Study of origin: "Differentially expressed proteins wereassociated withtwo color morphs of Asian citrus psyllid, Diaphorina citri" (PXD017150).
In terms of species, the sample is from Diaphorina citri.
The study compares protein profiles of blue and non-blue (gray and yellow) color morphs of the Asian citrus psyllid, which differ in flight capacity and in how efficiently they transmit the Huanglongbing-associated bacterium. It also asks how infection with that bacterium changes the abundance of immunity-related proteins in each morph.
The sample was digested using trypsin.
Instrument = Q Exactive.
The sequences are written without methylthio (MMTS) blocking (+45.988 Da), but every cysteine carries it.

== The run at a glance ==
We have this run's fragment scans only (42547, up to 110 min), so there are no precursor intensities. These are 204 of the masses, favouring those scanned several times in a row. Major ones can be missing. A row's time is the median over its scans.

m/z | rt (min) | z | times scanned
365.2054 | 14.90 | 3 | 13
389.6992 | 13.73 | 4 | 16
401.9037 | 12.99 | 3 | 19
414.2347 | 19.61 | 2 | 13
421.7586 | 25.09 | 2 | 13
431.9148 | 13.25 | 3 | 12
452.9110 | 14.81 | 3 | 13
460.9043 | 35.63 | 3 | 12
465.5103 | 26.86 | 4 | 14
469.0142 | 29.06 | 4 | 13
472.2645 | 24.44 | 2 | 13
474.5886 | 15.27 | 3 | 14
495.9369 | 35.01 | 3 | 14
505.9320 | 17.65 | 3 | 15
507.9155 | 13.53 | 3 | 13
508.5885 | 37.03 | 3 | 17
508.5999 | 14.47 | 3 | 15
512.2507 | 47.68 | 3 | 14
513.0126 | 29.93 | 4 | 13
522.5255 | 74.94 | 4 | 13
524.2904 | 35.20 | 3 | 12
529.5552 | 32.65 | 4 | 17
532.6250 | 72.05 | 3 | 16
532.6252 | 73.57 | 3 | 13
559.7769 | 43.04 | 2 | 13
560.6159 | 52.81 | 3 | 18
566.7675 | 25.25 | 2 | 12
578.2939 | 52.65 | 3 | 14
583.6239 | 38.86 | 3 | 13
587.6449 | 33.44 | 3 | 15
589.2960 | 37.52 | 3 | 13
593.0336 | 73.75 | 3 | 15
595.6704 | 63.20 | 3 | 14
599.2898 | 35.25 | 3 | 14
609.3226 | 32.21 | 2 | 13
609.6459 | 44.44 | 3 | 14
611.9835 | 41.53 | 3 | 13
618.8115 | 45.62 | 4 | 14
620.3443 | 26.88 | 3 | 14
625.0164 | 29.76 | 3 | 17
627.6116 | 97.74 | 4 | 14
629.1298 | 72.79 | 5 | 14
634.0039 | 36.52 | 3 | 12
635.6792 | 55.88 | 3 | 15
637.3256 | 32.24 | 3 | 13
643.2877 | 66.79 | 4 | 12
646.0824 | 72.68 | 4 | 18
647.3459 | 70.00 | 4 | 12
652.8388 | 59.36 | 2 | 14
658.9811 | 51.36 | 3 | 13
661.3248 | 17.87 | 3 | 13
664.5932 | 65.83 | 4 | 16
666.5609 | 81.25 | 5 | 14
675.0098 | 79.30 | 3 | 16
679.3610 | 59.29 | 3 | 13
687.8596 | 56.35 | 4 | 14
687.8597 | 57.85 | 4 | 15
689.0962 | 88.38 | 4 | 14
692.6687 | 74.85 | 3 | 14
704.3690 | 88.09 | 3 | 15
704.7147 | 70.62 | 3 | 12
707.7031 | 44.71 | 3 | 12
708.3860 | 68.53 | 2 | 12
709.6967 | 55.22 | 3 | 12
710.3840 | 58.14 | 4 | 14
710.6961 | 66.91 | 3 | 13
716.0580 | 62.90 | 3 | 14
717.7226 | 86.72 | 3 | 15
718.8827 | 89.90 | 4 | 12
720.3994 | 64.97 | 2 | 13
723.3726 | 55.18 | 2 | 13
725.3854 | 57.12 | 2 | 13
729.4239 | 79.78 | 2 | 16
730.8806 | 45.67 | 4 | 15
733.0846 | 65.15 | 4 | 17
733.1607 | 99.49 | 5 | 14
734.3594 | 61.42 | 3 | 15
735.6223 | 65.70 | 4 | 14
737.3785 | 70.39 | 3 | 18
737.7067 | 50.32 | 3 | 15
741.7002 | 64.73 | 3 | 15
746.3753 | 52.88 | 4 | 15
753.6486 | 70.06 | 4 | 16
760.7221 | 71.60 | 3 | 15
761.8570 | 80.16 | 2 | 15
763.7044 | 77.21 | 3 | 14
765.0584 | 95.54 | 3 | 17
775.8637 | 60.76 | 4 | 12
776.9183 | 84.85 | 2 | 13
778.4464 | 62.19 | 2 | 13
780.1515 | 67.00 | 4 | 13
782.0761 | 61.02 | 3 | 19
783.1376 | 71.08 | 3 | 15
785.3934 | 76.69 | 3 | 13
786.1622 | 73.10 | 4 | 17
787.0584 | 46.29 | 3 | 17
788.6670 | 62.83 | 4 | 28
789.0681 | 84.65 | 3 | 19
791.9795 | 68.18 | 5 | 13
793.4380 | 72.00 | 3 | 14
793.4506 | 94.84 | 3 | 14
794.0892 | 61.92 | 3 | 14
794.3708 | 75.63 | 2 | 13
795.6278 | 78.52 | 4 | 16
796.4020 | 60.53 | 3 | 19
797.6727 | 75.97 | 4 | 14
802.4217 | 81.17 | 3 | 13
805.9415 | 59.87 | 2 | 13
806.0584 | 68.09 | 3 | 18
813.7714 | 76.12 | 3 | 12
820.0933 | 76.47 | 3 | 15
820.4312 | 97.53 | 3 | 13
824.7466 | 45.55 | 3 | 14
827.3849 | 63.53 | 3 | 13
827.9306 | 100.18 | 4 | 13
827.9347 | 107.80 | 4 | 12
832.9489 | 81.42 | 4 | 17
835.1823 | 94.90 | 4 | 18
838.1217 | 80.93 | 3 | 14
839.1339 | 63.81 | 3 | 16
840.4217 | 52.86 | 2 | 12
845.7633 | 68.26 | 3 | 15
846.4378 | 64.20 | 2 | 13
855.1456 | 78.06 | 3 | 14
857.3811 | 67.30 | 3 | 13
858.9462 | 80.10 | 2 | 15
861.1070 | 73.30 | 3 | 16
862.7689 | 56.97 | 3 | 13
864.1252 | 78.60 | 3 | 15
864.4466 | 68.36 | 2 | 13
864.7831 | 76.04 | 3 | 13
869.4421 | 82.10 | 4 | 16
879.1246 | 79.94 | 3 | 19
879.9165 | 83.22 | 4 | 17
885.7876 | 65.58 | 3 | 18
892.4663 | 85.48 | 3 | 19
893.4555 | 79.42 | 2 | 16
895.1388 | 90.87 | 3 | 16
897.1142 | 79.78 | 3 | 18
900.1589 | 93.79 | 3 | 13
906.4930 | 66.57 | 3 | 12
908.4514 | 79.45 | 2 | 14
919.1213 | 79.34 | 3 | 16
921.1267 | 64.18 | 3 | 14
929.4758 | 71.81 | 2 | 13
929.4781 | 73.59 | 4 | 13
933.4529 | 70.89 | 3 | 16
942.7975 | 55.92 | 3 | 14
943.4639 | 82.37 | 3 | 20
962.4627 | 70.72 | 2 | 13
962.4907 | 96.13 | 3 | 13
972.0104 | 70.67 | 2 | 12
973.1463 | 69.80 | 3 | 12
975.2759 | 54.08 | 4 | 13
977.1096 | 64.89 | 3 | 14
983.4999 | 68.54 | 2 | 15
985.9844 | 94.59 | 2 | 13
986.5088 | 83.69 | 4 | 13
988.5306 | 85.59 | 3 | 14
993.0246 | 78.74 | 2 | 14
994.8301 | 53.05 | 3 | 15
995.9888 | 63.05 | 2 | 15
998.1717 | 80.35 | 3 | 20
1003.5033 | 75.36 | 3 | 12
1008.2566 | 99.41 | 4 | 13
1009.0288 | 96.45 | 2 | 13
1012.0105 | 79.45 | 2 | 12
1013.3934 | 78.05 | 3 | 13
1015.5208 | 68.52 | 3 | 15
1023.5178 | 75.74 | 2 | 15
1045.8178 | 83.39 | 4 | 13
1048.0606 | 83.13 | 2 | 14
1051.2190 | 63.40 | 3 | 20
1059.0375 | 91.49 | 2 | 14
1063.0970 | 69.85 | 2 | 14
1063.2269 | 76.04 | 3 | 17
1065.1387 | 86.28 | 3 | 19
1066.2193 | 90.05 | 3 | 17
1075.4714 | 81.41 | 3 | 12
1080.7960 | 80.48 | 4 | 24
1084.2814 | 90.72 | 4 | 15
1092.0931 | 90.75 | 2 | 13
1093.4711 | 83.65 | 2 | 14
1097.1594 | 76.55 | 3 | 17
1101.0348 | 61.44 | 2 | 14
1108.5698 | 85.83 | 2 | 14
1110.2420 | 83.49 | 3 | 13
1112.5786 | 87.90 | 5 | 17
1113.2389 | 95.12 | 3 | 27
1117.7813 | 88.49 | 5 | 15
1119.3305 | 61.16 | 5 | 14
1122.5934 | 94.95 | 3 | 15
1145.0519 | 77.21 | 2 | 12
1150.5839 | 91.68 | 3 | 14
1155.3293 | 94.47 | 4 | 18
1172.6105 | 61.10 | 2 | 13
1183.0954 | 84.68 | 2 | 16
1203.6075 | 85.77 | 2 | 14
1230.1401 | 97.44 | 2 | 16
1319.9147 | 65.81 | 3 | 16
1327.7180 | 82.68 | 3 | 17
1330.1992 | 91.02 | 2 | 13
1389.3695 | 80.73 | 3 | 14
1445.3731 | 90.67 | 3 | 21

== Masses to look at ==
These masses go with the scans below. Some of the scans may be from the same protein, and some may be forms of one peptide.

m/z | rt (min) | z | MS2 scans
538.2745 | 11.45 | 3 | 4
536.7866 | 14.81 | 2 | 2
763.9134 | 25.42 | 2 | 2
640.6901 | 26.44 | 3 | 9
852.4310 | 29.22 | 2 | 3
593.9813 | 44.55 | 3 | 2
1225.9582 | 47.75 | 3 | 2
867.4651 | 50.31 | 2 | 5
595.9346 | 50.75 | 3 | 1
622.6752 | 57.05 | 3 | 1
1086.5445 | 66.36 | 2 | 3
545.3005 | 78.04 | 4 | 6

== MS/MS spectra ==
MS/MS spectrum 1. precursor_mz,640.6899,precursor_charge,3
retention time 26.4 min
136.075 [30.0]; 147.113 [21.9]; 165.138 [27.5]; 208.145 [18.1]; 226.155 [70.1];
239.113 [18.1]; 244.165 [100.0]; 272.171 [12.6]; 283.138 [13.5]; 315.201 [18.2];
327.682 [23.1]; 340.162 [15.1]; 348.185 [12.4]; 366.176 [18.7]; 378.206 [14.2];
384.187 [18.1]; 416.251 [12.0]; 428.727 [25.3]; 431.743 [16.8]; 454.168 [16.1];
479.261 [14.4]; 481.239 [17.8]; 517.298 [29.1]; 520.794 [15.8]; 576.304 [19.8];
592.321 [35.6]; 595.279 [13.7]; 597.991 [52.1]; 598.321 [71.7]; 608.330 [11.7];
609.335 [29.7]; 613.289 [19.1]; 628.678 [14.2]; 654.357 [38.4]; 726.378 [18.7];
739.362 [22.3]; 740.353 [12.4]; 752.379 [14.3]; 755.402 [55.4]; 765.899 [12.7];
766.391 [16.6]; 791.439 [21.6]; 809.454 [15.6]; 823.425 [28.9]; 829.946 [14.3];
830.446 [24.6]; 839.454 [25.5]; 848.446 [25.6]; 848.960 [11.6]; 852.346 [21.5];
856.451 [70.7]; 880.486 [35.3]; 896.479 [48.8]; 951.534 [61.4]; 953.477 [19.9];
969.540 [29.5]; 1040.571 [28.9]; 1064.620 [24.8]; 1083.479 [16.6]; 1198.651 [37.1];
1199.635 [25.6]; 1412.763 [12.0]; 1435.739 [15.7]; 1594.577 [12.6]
Top candidate: KPPANTISAALTTHTTAPK
Match confidence: 0.99
Source protein: PDZ and LIM domain protein Zasp-like isoform X1 (LOC103515160, A0A3Q0J5P4)
Ions assigned: 147.113 y(1) +K, 244.165 y(2) +P, 315.201 y(3) +A, 416.251 y(4) +T, 517.298 y(5) +T, 654.357 y(6) +H, 327.682 y(6) 2+, 755.402 y(7) +T, 378.206 y(7) 2+, 856.451 y(8) +T, 428.727 y(8) 2+, 969.540 y(9) +L, 1040.571 y(10) +A, 520.794 y(10) 2+, 1198.651 y(12) +SA, 1412.763 y(14) +TI, 896.479 y(18) 2+, 597.991 y(18) 3+, 226.155 b(2) +KP, 609.335 b(6), 809.454 b(8) +IS, 880.486 b(9) +A, 951.534 b(10) +A, 1064.620 b(11) +L, 839.454 y(17)-NH3 2+, 208.145 b(2)-H2O, 791.439 b(8)-H2O, 431.743 b(9)-H2O 2+, 829.946 b(17)-H2O 2+, 830.446 b(17)-NH3 2+, 239.113 int(TH), 283.138 int(PAN), 340.162 int(TTH), 384.187 int(PANT), 481.239 int(PPANT), 598.321 y(18) 3+ isotope

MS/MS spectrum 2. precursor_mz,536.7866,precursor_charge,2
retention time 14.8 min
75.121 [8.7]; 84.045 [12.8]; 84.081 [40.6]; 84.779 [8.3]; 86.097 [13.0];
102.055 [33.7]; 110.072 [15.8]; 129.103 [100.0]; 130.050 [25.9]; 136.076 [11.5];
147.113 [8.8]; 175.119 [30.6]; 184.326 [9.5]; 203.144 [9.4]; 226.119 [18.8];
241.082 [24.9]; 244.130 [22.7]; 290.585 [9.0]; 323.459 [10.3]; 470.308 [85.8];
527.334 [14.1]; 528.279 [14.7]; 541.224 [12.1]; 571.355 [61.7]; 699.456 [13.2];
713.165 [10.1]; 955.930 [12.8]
Top candidate: (ac)-SEDKTPVVR
Match confidence: 0.99
Source protein: Na(+)/H(+) exchange regulatory cofactor NHE-RF1 (LOC103507246, A0A3Q0INZ7)
Ions assigned: 175.119 y(1) +R, 470.308 y(4) +PVV, 571.355 y(5) +T, 699.456 y(6) +K, 130.050 b(1) +(ac)-S, 241.082 b(2)-H2O, 102.055 a(1), 244.130 int(DK), 84.045 imm. E-H2O, 84.081 imm. K-NH3

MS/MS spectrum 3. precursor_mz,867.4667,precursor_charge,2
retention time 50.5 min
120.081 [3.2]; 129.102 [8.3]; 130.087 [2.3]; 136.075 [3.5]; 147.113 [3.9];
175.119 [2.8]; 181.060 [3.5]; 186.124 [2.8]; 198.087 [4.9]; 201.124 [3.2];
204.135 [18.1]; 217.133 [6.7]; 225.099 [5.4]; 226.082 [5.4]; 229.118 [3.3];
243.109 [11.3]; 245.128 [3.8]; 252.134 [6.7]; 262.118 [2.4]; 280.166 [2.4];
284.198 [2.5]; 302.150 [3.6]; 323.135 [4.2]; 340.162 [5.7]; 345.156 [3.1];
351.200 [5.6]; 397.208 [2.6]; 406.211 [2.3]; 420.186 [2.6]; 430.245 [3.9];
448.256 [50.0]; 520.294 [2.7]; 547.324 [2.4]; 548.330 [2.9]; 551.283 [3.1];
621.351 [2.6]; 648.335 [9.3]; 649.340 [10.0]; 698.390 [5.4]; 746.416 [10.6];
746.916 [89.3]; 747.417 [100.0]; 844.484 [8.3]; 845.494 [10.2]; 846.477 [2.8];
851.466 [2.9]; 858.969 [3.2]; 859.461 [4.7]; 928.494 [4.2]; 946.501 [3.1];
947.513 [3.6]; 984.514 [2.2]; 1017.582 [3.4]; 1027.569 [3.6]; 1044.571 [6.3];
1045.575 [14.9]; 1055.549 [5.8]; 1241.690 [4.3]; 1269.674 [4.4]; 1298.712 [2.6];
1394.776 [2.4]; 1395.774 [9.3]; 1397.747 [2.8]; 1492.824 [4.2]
Top candidate: QNPPGPGLEPVTVPFGK
Match confidence: 0.99
Source protein: PDZ and LIM domain protein Zasp-like isoform X1 (LOC103515160, A0A3Q0J5P4)
Ions assigned: 147.113 y(1) +K, 204.135 y(2) +G, 351.200 y(3) +F, 448.256 y(4) +P, 547.324 y(5) +V, 1394.776 y(14), 746.416 y(15) 2+ +P, 243.109 b(2) +QN, 340.162 b(3) +P, 129.102 y(1)-H2O, 130.087 y(1)-NH3, 186.124 y(2)-H2O, 430.245 y(4)-H2O, 225.099 b(2)-H2O, 226.082 b(2)-NH3, 323.135 b(3)-NH3, 420.186 b(4)-NH3, 252.134 int(PPG), 302.150 int(PFG), 397.208 int(PGLE), 406.211 int(PPGPG), 551.283 int(PGPGLE), 120.081 imm. F

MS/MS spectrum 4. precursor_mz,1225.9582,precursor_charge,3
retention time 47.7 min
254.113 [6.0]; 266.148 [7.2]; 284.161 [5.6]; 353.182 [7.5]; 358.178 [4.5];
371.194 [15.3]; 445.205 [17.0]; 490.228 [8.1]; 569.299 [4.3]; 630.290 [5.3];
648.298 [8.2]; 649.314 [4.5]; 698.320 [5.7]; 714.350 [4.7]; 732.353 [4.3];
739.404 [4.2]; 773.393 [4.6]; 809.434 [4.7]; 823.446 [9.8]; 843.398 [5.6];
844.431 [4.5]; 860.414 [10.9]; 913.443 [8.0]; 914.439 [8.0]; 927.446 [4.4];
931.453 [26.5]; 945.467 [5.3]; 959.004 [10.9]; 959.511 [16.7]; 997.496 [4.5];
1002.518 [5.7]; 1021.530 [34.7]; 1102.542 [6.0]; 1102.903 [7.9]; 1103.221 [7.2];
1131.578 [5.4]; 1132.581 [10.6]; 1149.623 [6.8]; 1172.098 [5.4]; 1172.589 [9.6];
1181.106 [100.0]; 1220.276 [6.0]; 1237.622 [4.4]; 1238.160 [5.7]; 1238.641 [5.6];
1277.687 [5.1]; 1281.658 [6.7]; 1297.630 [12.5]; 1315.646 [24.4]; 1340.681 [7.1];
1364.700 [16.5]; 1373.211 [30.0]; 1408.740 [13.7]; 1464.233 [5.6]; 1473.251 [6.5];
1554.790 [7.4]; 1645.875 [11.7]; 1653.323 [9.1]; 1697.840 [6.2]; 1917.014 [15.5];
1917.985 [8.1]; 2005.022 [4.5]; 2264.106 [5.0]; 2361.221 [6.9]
Top candidate: SPVSPTYQAPSSLPPYSPSSPALSGAKPYGTQNTIK
Match confidence: 0.90
Source protein: PDZ and LIM domain protein Zasp-like isoform X1 (LOC103515160, A0A3Q0J5P4)
Ions assigned: 1021.530 y(9), 1149.623 y(10) +K, 1277.687 y(12) +GA, 1364.700 y(13) +S, 739.404 y(14) 2+ +L, 1645.875 y(16) +PA, 823.446 y(16) 2+, 1917.014 y(19) +PSS, 959.004 y(19) 2+, 1002.518 y(20) 2+ +S, 1132.581 y(22) 2+ +PY, 2361.221 y(23) +P, 1181.106 y(23) 2+, 1373.211 y(27) 2+, 1408.740 y(28) 2+ +A, 1653.323 y(32) 2+, 1131.578 y(33) 3+ +S, 284.161 b(3) +SPV, 371.194 b(4) +S, 569.299 b(6) +PT, 732.353 b(7) +Y, 860.414 b(8) +Q, 931.453 b(9) +A, 1315.646 b(13), 1172.098 y(23)-H2O 2+, 1172.589 y(23)-NH3 2+, 1464.233 y(29)-NH3 2+, 266.148 b(3)-H2O, 353.182 b(4)-H2O, 714.350 b(7)-H2O, 843.398 b(8)-NH3, 913.443 b(9)-H2O, 914.439 b(9)-NH3, 1297.630 b(13)-H2O, 1220.276 p-NH3 3+, 358.178 int(PPY), 445.205 int(PPYS), 490.228 int(PTYQ), 959.511 y(19) 2+ isotope

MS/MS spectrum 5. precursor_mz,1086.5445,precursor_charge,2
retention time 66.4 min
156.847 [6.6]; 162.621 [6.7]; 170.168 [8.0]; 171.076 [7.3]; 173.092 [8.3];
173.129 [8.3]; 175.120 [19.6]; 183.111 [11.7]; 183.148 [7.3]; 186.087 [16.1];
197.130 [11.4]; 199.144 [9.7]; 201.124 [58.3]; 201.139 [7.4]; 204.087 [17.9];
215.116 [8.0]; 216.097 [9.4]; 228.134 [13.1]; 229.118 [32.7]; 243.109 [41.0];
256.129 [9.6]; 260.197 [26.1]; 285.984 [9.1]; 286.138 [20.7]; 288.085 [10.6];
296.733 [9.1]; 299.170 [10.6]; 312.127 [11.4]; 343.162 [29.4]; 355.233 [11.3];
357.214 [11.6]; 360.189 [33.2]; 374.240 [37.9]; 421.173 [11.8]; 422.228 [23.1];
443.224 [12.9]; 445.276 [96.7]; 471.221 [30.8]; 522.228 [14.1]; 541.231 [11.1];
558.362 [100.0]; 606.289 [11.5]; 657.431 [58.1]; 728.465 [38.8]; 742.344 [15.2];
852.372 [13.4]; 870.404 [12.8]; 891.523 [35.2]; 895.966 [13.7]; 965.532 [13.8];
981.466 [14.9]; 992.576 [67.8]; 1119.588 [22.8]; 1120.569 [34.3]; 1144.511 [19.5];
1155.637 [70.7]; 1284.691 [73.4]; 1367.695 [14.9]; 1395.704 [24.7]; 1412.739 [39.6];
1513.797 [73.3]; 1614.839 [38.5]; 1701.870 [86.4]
Top candidate: DLGGQSTTQEYTYAVIANLK
Match confidence: 0.99
Source protein: Isocitrate dehydrogenase [NAD] subunit beta, mitochondrial-like (LOC108252079, A0A3Q0IT70)
Ions assigned: 260.197 y(2) +LK, 374.240 y(3) +N, 445.276 y(4) +A, 558.362 y(5) +I, 657.431 y(6) +V, 728.465 y(7) +A, 891.523 y(8) +Y, 992.576 y(9) +T, 1155.637 y(10) +Y, 1284.691 y(11) +E, 1412.739 y(12) +Q, 1513.797 y(13) +T, 1614.839 y(14) +T, 1701.870 y(15) +S, 229.118 b(2) +DL, 286.138 b(3) +G, 343.162 b(4) +G, 471.221 b(5) +Q, 357.214 y(3)-NH3, 1395.704 y(12)-NH3, 541.231 b(6)-NH3, 742.344 b(8)-H2O, 870.404 b(9)-H2O, 201.124 a(2), 443.224 a(5), 186.087 int(GQ), 216.097 int(QS), 228.134 int(NL), 243.109 int(GGQ), 299.170 int(IAN), 355.233 int(AVIA), 421.173 int(QEY)

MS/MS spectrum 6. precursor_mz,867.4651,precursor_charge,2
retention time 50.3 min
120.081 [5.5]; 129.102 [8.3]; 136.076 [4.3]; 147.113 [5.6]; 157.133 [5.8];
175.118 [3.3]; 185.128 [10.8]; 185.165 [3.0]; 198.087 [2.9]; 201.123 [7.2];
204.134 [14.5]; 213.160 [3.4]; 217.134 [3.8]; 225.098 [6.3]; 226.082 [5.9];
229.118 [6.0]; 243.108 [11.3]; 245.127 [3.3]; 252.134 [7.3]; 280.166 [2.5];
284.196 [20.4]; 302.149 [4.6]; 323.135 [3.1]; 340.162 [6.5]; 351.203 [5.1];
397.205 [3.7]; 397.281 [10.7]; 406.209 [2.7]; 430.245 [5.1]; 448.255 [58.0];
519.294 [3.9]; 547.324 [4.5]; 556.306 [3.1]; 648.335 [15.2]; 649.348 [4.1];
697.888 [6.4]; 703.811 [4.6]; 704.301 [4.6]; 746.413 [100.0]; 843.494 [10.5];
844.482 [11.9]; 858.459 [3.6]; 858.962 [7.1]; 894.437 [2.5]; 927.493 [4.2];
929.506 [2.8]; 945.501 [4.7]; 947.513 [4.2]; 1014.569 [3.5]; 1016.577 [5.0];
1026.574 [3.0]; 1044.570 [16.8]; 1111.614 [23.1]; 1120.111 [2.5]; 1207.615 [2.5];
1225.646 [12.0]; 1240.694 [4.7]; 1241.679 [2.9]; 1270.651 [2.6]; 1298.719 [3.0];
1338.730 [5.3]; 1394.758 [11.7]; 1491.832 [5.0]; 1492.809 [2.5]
Same precursor as scan 3 and at about the same time. The peaks in common include scan 3's b(3), y(1), y(2), y(3), y(4), y(5), y(14) and y(15) 2+.
Top candidate: QNPPGPGLEPVTVPFGK
Match confidence: 0.99
Source protein: PDZ and LIM domain protein Zasp-like isoform X1 (LOC103515160, A0A3Q0J5P4)
Ions assigned: 147.113 y(1) +K, 204.134 y(2) +G, 351.203 y(3) +F, 448.255 y(4) +P, 547.324 y(5) +V, 1240.694 y(12), 1394.758 y(14) +PG, 697.888 y(14) 2+, 1491.832 y(15) +P, 746.413 y(15) 2+, 243.108 b(2) +QN, 340.162 b(3) +P, 129.102 y(1)-H2O, 430.245 y(4)-H2O, 225.098 b(2)-H2O, 226.082 b(2)-NH3, 323.135 b(3)-NH3, 858.459 p-H2O 2+, 201.123 int(VT), 217.134 int(PF-CO), 245.127 int(PF), 252.134 int(PPG), 302.149 int(PFG), 397.205 int(PGLE), 406.209 int(PPGPG), 519.294 int(PPGPGL), 120.081 imm. F, 858.962 p-H2O 2+ isotope

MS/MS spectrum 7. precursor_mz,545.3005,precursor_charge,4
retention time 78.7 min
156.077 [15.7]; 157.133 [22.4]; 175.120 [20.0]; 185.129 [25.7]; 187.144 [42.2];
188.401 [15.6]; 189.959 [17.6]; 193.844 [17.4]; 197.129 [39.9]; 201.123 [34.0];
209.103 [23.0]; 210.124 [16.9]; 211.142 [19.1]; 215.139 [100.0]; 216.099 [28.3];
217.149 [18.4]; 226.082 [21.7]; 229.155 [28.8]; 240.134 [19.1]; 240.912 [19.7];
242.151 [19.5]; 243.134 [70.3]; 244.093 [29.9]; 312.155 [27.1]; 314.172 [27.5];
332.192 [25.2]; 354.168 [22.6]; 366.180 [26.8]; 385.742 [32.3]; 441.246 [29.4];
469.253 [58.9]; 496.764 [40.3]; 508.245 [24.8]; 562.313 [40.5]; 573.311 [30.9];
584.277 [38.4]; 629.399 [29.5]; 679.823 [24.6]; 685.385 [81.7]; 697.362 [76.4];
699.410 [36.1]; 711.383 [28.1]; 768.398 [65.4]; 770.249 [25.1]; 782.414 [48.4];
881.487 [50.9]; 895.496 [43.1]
Top candidate: none found

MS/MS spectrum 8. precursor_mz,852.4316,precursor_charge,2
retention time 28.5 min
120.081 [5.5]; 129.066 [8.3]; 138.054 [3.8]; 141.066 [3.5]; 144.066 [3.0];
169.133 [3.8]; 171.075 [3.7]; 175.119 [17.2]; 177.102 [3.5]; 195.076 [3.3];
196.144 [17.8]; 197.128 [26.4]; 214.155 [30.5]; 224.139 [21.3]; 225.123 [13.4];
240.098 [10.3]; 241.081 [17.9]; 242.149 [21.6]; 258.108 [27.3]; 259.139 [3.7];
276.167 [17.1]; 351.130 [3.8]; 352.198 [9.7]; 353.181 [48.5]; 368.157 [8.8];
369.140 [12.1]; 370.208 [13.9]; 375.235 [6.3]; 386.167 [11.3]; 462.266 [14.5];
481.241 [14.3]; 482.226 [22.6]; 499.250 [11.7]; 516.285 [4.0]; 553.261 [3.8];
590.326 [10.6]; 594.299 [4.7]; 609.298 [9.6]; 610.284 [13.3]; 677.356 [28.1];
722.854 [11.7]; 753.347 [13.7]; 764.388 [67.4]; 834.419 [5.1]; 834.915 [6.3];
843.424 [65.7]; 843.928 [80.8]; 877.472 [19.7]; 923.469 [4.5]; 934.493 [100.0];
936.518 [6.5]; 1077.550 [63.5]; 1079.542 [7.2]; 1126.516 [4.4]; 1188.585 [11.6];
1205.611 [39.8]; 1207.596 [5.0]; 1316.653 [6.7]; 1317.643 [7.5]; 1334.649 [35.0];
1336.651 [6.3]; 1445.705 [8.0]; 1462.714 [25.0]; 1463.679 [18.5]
Top candidate: unknown

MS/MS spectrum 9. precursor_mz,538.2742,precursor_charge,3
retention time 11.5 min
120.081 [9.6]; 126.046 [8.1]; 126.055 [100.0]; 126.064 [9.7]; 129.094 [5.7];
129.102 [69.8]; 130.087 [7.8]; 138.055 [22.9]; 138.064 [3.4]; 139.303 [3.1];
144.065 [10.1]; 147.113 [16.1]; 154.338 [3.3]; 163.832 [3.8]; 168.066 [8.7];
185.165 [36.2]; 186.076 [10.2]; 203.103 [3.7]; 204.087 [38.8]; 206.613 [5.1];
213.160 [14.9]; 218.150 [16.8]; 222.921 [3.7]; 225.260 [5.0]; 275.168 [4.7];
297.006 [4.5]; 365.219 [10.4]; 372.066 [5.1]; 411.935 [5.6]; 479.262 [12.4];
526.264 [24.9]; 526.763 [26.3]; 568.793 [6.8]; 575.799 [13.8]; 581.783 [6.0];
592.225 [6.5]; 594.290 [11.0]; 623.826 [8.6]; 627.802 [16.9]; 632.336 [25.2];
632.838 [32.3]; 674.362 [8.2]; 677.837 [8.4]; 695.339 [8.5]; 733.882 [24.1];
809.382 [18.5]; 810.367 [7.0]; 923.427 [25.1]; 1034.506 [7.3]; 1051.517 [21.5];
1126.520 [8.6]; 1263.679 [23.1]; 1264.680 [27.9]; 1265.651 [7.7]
Top candidate: no peptide assigned

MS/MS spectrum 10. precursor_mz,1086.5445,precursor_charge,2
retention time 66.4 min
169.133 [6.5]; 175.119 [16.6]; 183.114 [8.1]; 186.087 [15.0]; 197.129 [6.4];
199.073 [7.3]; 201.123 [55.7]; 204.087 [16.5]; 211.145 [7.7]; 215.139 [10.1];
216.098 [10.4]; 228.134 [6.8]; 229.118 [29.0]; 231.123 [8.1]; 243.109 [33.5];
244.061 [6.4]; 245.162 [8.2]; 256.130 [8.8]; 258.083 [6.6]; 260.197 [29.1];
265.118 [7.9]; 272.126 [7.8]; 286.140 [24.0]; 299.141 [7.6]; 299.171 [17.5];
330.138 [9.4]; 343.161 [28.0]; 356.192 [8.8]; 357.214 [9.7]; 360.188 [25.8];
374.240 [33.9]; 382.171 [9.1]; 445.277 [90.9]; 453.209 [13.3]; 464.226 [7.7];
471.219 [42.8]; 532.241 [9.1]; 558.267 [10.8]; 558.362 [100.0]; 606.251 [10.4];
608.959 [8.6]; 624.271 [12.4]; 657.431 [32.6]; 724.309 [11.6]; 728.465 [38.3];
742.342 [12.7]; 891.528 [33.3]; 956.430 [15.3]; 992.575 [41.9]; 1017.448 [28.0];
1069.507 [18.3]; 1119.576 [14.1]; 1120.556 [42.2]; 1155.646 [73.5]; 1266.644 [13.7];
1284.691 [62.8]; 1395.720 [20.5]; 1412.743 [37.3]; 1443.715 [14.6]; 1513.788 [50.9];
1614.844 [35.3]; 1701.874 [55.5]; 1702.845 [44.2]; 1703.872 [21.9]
The same precursor as scan 5 and at about the same time. The peaks in common include that scan's y(8), y(9), y(10), y(11), y(12), y(13), y(14) and y(15).
Top candidate: DLGGQSTTQEYTYAVIANLK
Match confidence: 0.99
Source protein: Isocitrate dehydrogenase [NAD] subunit beta, mitochondrial-like (LOC108252079, A0A3Q0IT70)
Ions assigned: 260.197 y(2) +LK, 374.240 y(3) +N, 445.277 y(4) +A, 558.362 y(5) +I, 657.431 y(6) +V, 728.465 y(7) +A, 891.528 y(8) +Y, 992.575 y(9) +T, 1155.646 y(10) +Y, 1284.691 y(11) +E, 1412.743 y(12) +Q, 1513.788 y(13) +T, 1614.844 y(14) +T, 1701.874 y(15) +S, 229.118 b(2) +DL, 286.140 b(3) +G, 343.161 b(4) +G, 471.219 b(5) +Q, 1017.448 b(10), 357.214 y(3)-NH3, 1395.720 y(12)-NH3, 453.209 b(5)-H2O, 742.342 b(8)-H2O, 201.123 a(2), 186.087 int(GQ), 216.098 int(QS), 228.134 int(NL), 243.109 int(GGQ), 265.118 int(YT), 299.171 int(IAN), 330.138 int(GGQS), 356.192 int(LGGQ)

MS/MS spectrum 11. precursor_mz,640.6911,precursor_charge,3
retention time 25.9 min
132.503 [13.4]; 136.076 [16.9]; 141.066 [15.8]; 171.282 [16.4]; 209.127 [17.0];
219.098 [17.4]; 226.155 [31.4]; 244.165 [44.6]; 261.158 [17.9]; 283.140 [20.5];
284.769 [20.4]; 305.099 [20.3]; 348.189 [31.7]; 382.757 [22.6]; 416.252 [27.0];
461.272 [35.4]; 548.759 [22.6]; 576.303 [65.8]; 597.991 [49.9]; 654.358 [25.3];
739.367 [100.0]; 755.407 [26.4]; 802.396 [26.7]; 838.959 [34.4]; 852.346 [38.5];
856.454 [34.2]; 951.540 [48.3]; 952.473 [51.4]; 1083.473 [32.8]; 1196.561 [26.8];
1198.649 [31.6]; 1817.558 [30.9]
Same precursor as scan 1. Recurring here: that scan's b(10), y(2), y(4), y(6), y(7), y(8), y(12) and y(18) 3+.
Top candidate: KPPANTISAALTTHTTAPK
Match confidence: 0.90
Source protein: PDZ and LIM domain protein Zasp-like isoform X1 (LOC103515160, A0A3Q0J5P4)
Ions assigned: 244.165 y(2) +PK, 416.252 y(4) +TA, 654.358 y(6) +HT, 755.407 y(7) +T, 856.454 y(8) +T, 1198.649 y(12), 597.991 y(18) 3+, 226.155 b(2) +KP, 951.540 b(10), 838.959 b(17) 2+, 209.127 b(2)-NH3, 283.140 int(PAN)

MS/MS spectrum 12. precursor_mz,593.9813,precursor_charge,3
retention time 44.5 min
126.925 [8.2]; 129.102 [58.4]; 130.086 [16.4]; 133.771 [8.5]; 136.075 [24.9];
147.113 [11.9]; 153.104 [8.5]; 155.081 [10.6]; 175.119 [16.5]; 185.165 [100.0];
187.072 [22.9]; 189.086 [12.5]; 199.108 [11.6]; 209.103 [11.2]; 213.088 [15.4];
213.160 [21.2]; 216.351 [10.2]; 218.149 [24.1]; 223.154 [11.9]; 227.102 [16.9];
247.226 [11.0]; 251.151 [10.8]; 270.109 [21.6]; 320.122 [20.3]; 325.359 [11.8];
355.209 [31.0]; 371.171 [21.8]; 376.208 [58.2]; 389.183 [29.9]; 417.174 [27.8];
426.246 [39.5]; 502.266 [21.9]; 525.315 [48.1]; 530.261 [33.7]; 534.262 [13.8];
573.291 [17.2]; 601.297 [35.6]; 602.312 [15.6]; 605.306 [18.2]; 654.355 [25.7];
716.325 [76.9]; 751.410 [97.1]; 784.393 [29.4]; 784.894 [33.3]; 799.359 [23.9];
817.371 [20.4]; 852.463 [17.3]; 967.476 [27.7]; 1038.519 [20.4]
Top candidate: not identified

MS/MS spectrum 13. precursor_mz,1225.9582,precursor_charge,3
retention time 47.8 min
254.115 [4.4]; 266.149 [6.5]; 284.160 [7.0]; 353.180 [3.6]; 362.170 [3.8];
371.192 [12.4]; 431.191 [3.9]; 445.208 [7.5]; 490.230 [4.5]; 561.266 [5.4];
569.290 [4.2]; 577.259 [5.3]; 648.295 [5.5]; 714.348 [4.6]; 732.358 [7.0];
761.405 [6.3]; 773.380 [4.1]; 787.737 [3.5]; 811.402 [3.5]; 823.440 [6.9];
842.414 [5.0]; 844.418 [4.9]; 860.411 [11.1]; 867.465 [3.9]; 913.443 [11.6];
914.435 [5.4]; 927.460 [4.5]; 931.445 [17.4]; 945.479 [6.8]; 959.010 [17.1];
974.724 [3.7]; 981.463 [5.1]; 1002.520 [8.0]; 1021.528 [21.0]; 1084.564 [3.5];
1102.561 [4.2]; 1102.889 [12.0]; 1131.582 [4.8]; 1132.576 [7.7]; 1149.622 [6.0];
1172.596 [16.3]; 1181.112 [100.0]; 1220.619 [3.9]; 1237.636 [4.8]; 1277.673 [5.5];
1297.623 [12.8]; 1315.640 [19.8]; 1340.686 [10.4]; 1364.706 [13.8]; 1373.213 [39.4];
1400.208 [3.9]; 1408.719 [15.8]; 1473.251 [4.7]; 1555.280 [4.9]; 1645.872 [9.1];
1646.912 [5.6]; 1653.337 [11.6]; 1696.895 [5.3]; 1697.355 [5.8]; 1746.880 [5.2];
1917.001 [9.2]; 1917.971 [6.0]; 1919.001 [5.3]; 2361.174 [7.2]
Same precursor as scan 4 and at about the same time. Recurring here: that scan's y(19) 2+, y(20) 2+, y(22) 2+, y(23), y(23) 2+, y(27) 2+, y(28) 2+ and y(32) 2+.
Top candidate: SPVSPTYQAPSSLPPYSPSSPALSGAKPYGTQNTIK
Match confidence: 0.90
Source protein: PDZ and LIM domain protein Zasp-like isoform X1 (LOC103515160, A0A3Q0J5P4)
Ions assigned: 761.405 y(7), 1021.528 y(9) +PY, 1149.622 y(10) +K, 1277.673 y(12) +GA, 1364.706 y(13) +S, 1645.872 y(16) +PAL, 823.440 y(16) 2+, 1917.001 y(19) +PSS, 959.010 y(19) 2+, 1002.520 y(20) 2+ +S, 1132.576 y(22) 2+ +PY, 2361.174 y(23) +P, 1181.112 y(23) 2+, 1237.636 y(24) 2+ +L, 1373.213 y(27) 2+ +PSS, 1408.719 y(28) 2+ +A, 1653.337 y(32) 2+, 284.160 b(3) +SPV, 371.192 b(4) +S, 569.290 b(6) +PT, 732.358 b(7) +Y, 860.411 b(8) +Q, 931.445 b(9) +A, 1315.640 b(13), 1172.596 y(23)-NH3 2+, 1400.208 y(28)-NH3 2+, 266.149 b(3)-H2O, 353.180 b(4)-H2O, 714.348 b(7)-H2O, 842.414 b(8)-H2O, 913.443 b(9)-H2O, 914.435 b(9)-NH3, 1297.623 b(13)-H2O, 362.170 int(PTY), 445.208 int(PPYS), 490.230 int(PTYQ), 561.266 int(PTYQA)

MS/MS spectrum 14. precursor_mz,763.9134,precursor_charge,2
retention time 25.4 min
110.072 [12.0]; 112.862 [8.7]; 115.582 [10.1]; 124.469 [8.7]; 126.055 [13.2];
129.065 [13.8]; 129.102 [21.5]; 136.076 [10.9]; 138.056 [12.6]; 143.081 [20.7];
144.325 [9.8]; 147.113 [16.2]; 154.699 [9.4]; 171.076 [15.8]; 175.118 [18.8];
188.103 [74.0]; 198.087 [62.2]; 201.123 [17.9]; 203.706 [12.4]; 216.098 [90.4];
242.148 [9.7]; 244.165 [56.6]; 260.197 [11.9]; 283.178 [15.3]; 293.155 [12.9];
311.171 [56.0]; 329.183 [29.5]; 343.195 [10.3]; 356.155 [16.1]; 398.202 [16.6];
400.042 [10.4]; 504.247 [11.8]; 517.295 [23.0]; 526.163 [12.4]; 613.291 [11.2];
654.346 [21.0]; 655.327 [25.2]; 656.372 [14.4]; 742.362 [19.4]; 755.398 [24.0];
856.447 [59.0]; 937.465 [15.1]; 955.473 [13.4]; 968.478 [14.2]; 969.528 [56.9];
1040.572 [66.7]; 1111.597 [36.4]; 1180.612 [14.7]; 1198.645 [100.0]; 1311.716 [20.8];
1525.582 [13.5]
Against scan 1, the neutral mass is about 393.24 Da lighter. The peaks in common include scan 1's y(2), y(5), y(6), y(7), y(8), y(9), y(10) and y(12). Shifted by that mass: that scan's b(6) to 216.098 (b(2) here).
Top candidate: NTISAALTTHTTAPK
Match confidence: 0.99
Source protein: PDZ and LIM domain protein Zasp-like isoform X1 (LOC103515160, A0A3Q0J5P4)
Ions assigned: 147.113 y(1) +K, 244.165 y(2) +P, 517.295 y(5) +TTA, 654.346 y(6) +H, 755.398 y(7) +T, 856.447 y(8) +T, 969.528 y(9) +L, 1040.572 y(10) +A, 1111.597 y(11) +A, 1198.645 y(12) +S, 1311.716 y(13) +I, 656.372 y(13) 2+, 216.098 b(2) +NT, 329.183 b(3) +I, 129.102 y(1)-H2O, 1180.612 y(12)-H2O, 198.087 b(2)-H2O, 311.171 b(3)-H2O, 398.202 b(4)-H2O, 188.103 a(2), 143.081 int(AA), 201.123 int(IS), 343.195 int(ISAA), 110.072 imm. H

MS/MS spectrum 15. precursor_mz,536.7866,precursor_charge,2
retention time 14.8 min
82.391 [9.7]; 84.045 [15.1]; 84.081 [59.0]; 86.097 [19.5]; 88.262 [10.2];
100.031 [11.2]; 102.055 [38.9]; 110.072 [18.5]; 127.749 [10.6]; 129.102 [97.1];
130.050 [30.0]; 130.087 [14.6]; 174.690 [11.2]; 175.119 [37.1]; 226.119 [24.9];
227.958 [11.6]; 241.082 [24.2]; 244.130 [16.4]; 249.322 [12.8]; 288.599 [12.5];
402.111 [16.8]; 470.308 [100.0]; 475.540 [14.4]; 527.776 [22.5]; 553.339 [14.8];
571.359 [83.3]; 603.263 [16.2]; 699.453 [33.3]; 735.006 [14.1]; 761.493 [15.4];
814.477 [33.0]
Same precursor as scan 2 and at about the same time. The peaks in common include that scan's b(1), y(1), y(4), y(5) and y(6).
Top candidate: (ac)-SEDKTPVVR
Match confidence: 0.99
Source protein: Na(+)/H(+) exchange regulatory cofactor NHE-RF1 (LOC103507246, A0A3Q0INZ7)
Ions assigned: 175.119 y(1) +R, 470.308 y(4) +PVV, 571.359 y(5) +T, 699.453 y(6) +K, 814.477 y(7) +D, 130.050 b(1) +(ac)-S, 603.263 b(5), 241.082 b(2)-H2O, 102.055 a(1), 527.776 p-H2O 2+, 244.130 int(DK), 84.045 imm. E-H2O, 84.081 imm. K-NH3

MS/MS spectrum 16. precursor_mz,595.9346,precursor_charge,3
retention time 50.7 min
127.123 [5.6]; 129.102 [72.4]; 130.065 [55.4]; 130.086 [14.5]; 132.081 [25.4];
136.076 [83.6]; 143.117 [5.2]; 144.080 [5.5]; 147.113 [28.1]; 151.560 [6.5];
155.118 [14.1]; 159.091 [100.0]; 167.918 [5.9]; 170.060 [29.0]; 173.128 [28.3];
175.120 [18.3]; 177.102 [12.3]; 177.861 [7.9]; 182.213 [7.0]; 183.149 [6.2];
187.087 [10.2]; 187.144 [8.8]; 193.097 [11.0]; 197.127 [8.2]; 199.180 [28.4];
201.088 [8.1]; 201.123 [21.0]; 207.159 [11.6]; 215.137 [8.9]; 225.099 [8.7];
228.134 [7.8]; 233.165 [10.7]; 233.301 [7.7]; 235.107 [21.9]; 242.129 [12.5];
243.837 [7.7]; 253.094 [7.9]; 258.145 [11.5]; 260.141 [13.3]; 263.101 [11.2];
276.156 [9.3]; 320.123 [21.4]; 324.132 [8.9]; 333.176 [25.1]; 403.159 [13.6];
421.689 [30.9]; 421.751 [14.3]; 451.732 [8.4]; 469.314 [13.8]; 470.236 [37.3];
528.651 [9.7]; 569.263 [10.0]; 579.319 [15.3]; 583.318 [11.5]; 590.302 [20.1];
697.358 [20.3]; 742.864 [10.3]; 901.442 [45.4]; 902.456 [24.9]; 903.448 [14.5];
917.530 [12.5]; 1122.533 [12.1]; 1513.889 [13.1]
Top candidate: WTDFDGYGFNLHGEK
Match confidence: 0.99
Source protein: Na(+)/H(+) exchange regulatory cofactor NHE-RF1 (LOC103507246, A0A3Q0INZ7)
Ions assigned: 147.113 y(1) +K, 276.156 y(2) +E, 333.176 y(3) +G, 470.236 y(4) +H, 583.318 y(5) +L, 697.358 y(6) +N, 901.442 y(8) +GF, 403.159 b(3) +WTD, 129.102 y(1)-H2O, 130.086 y(1)-NH3, 258.145 y(2)-H2O, 260.141 a(2), 320.123 int(FDG), 324.132 int(HGE), 136.076 imm. Y, 159.091 imm. W

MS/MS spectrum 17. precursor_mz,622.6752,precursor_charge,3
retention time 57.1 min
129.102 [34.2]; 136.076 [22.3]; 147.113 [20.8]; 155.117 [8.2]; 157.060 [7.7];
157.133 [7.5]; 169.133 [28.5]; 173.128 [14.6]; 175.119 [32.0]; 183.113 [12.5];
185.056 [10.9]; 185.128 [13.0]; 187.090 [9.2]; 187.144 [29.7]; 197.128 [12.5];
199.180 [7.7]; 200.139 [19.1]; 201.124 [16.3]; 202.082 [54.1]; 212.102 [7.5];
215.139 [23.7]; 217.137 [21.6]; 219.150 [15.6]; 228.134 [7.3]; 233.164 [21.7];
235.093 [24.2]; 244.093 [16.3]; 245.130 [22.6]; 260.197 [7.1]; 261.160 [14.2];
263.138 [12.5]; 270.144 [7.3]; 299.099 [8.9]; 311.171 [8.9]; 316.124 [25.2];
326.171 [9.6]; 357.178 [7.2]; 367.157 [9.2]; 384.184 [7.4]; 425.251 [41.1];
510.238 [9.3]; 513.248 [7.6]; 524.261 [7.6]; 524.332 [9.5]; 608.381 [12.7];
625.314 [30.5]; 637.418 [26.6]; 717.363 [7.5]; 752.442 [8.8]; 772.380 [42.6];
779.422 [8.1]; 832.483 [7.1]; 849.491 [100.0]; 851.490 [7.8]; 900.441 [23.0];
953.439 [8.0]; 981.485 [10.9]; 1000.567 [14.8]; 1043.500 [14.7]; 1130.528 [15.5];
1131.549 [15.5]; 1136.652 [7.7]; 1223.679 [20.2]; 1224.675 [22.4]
Top candidate: SNNITISSSLPDIVHLR
Match confidence: 0.99
Source protein: Na(+)/H(+) exchange regulatory cofactor NHE-RF1 (LOC103507246, A0A3Q0INZ7)
Ions assigned: 175.119 y(1) +R, 524.332 y(4) +VHL, 637.418 y(5) +I, 752.442 y(6) +D, 849.491 y(7) +P, 425.251 y(7) 2+, 1136.652 y(10) +SSL, 1223.679 y(11) +S, 202.082 b(2) +SN, 316.124 b(3) +N, 832.483 y(7)-NH3, 185.056 b(2)-NH3, 299.099 b(3)-NH3, 326.171 int(LPD), 1224.675 y(11) isotope

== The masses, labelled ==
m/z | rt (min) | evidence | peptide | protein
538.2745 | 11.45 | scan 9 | unknown | -
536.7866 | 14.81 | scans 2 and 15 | (ac)-SEDKTPVVR | Na(+)/H(+) exchange regulatory cofactor NHE-RF1 (A0A3Q0INZ7)
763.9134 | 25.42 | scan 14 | NTISAALTTHTTAPK | PDZ and LIM domain protein Zasp-like isoform X1 (A0A3Q0J5P4)
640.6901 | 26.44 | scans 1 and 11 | KPPANTISAALTTHTTAPK | PDZ and LIM domain protein Zasp-like isoform X1 (A0A3Q0J5P4)
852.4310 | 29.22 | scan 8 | unknown | -
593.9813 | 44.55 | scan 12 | unknown | -
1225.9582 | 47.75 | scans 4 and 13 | SPVSPTYQAPSSLPPYSPSSPALSGAKPYGTQNTIK | PDZ and LIM domain protein Zasp-like isoform X1 (A0A3Q0J5P4)
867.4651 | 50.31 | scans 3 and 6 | QNPPGPGLEPVTVPFGK | PDZ and LIM domain protein Zasp-like isoform X1 (A0A3Q0J5P4)
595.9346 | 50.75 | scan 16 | WTDFDGYGFNLHGEK | Na(+)/H(+) exchange regulatory cofactor NHE-RF1 (A0A3Q0INZ7)
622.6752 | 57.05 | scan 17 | SNNITISSSLPDIVHLR | Na(+)/H(+) exchange regulatory cofactor NHE-RF1 (A0A3Q0INZ7)
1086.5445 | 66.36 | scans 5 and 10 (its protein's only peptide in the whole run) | DLGGQSTTQEYTYAVIANLK | Isocitrate dehydrogenase [NAD] subunit beta, mitochondrial-like (A0A3Q0IT70) (rests on one peptide)
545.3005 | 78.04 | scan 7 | unknown | -

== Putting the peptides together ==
- Scans 1, 3, 4, 6, 11, 13 and 14: 4 peptides of PDZ and LIM domain protein Zasp-like isoform X1 (LOC103515160, A0A3Q0J5P4). These scans cover residues 79-150 of its 199 residues.
- Scans 2, 15, 16 and 17: 3 peptides of Na(+)/H(+) exchange regulatory cofactor NHE-RF1 (LOC103507246, A0A3Q0INZ7). These scans cover residues 2-10, 17-31 and 100-116 of its 204 residues.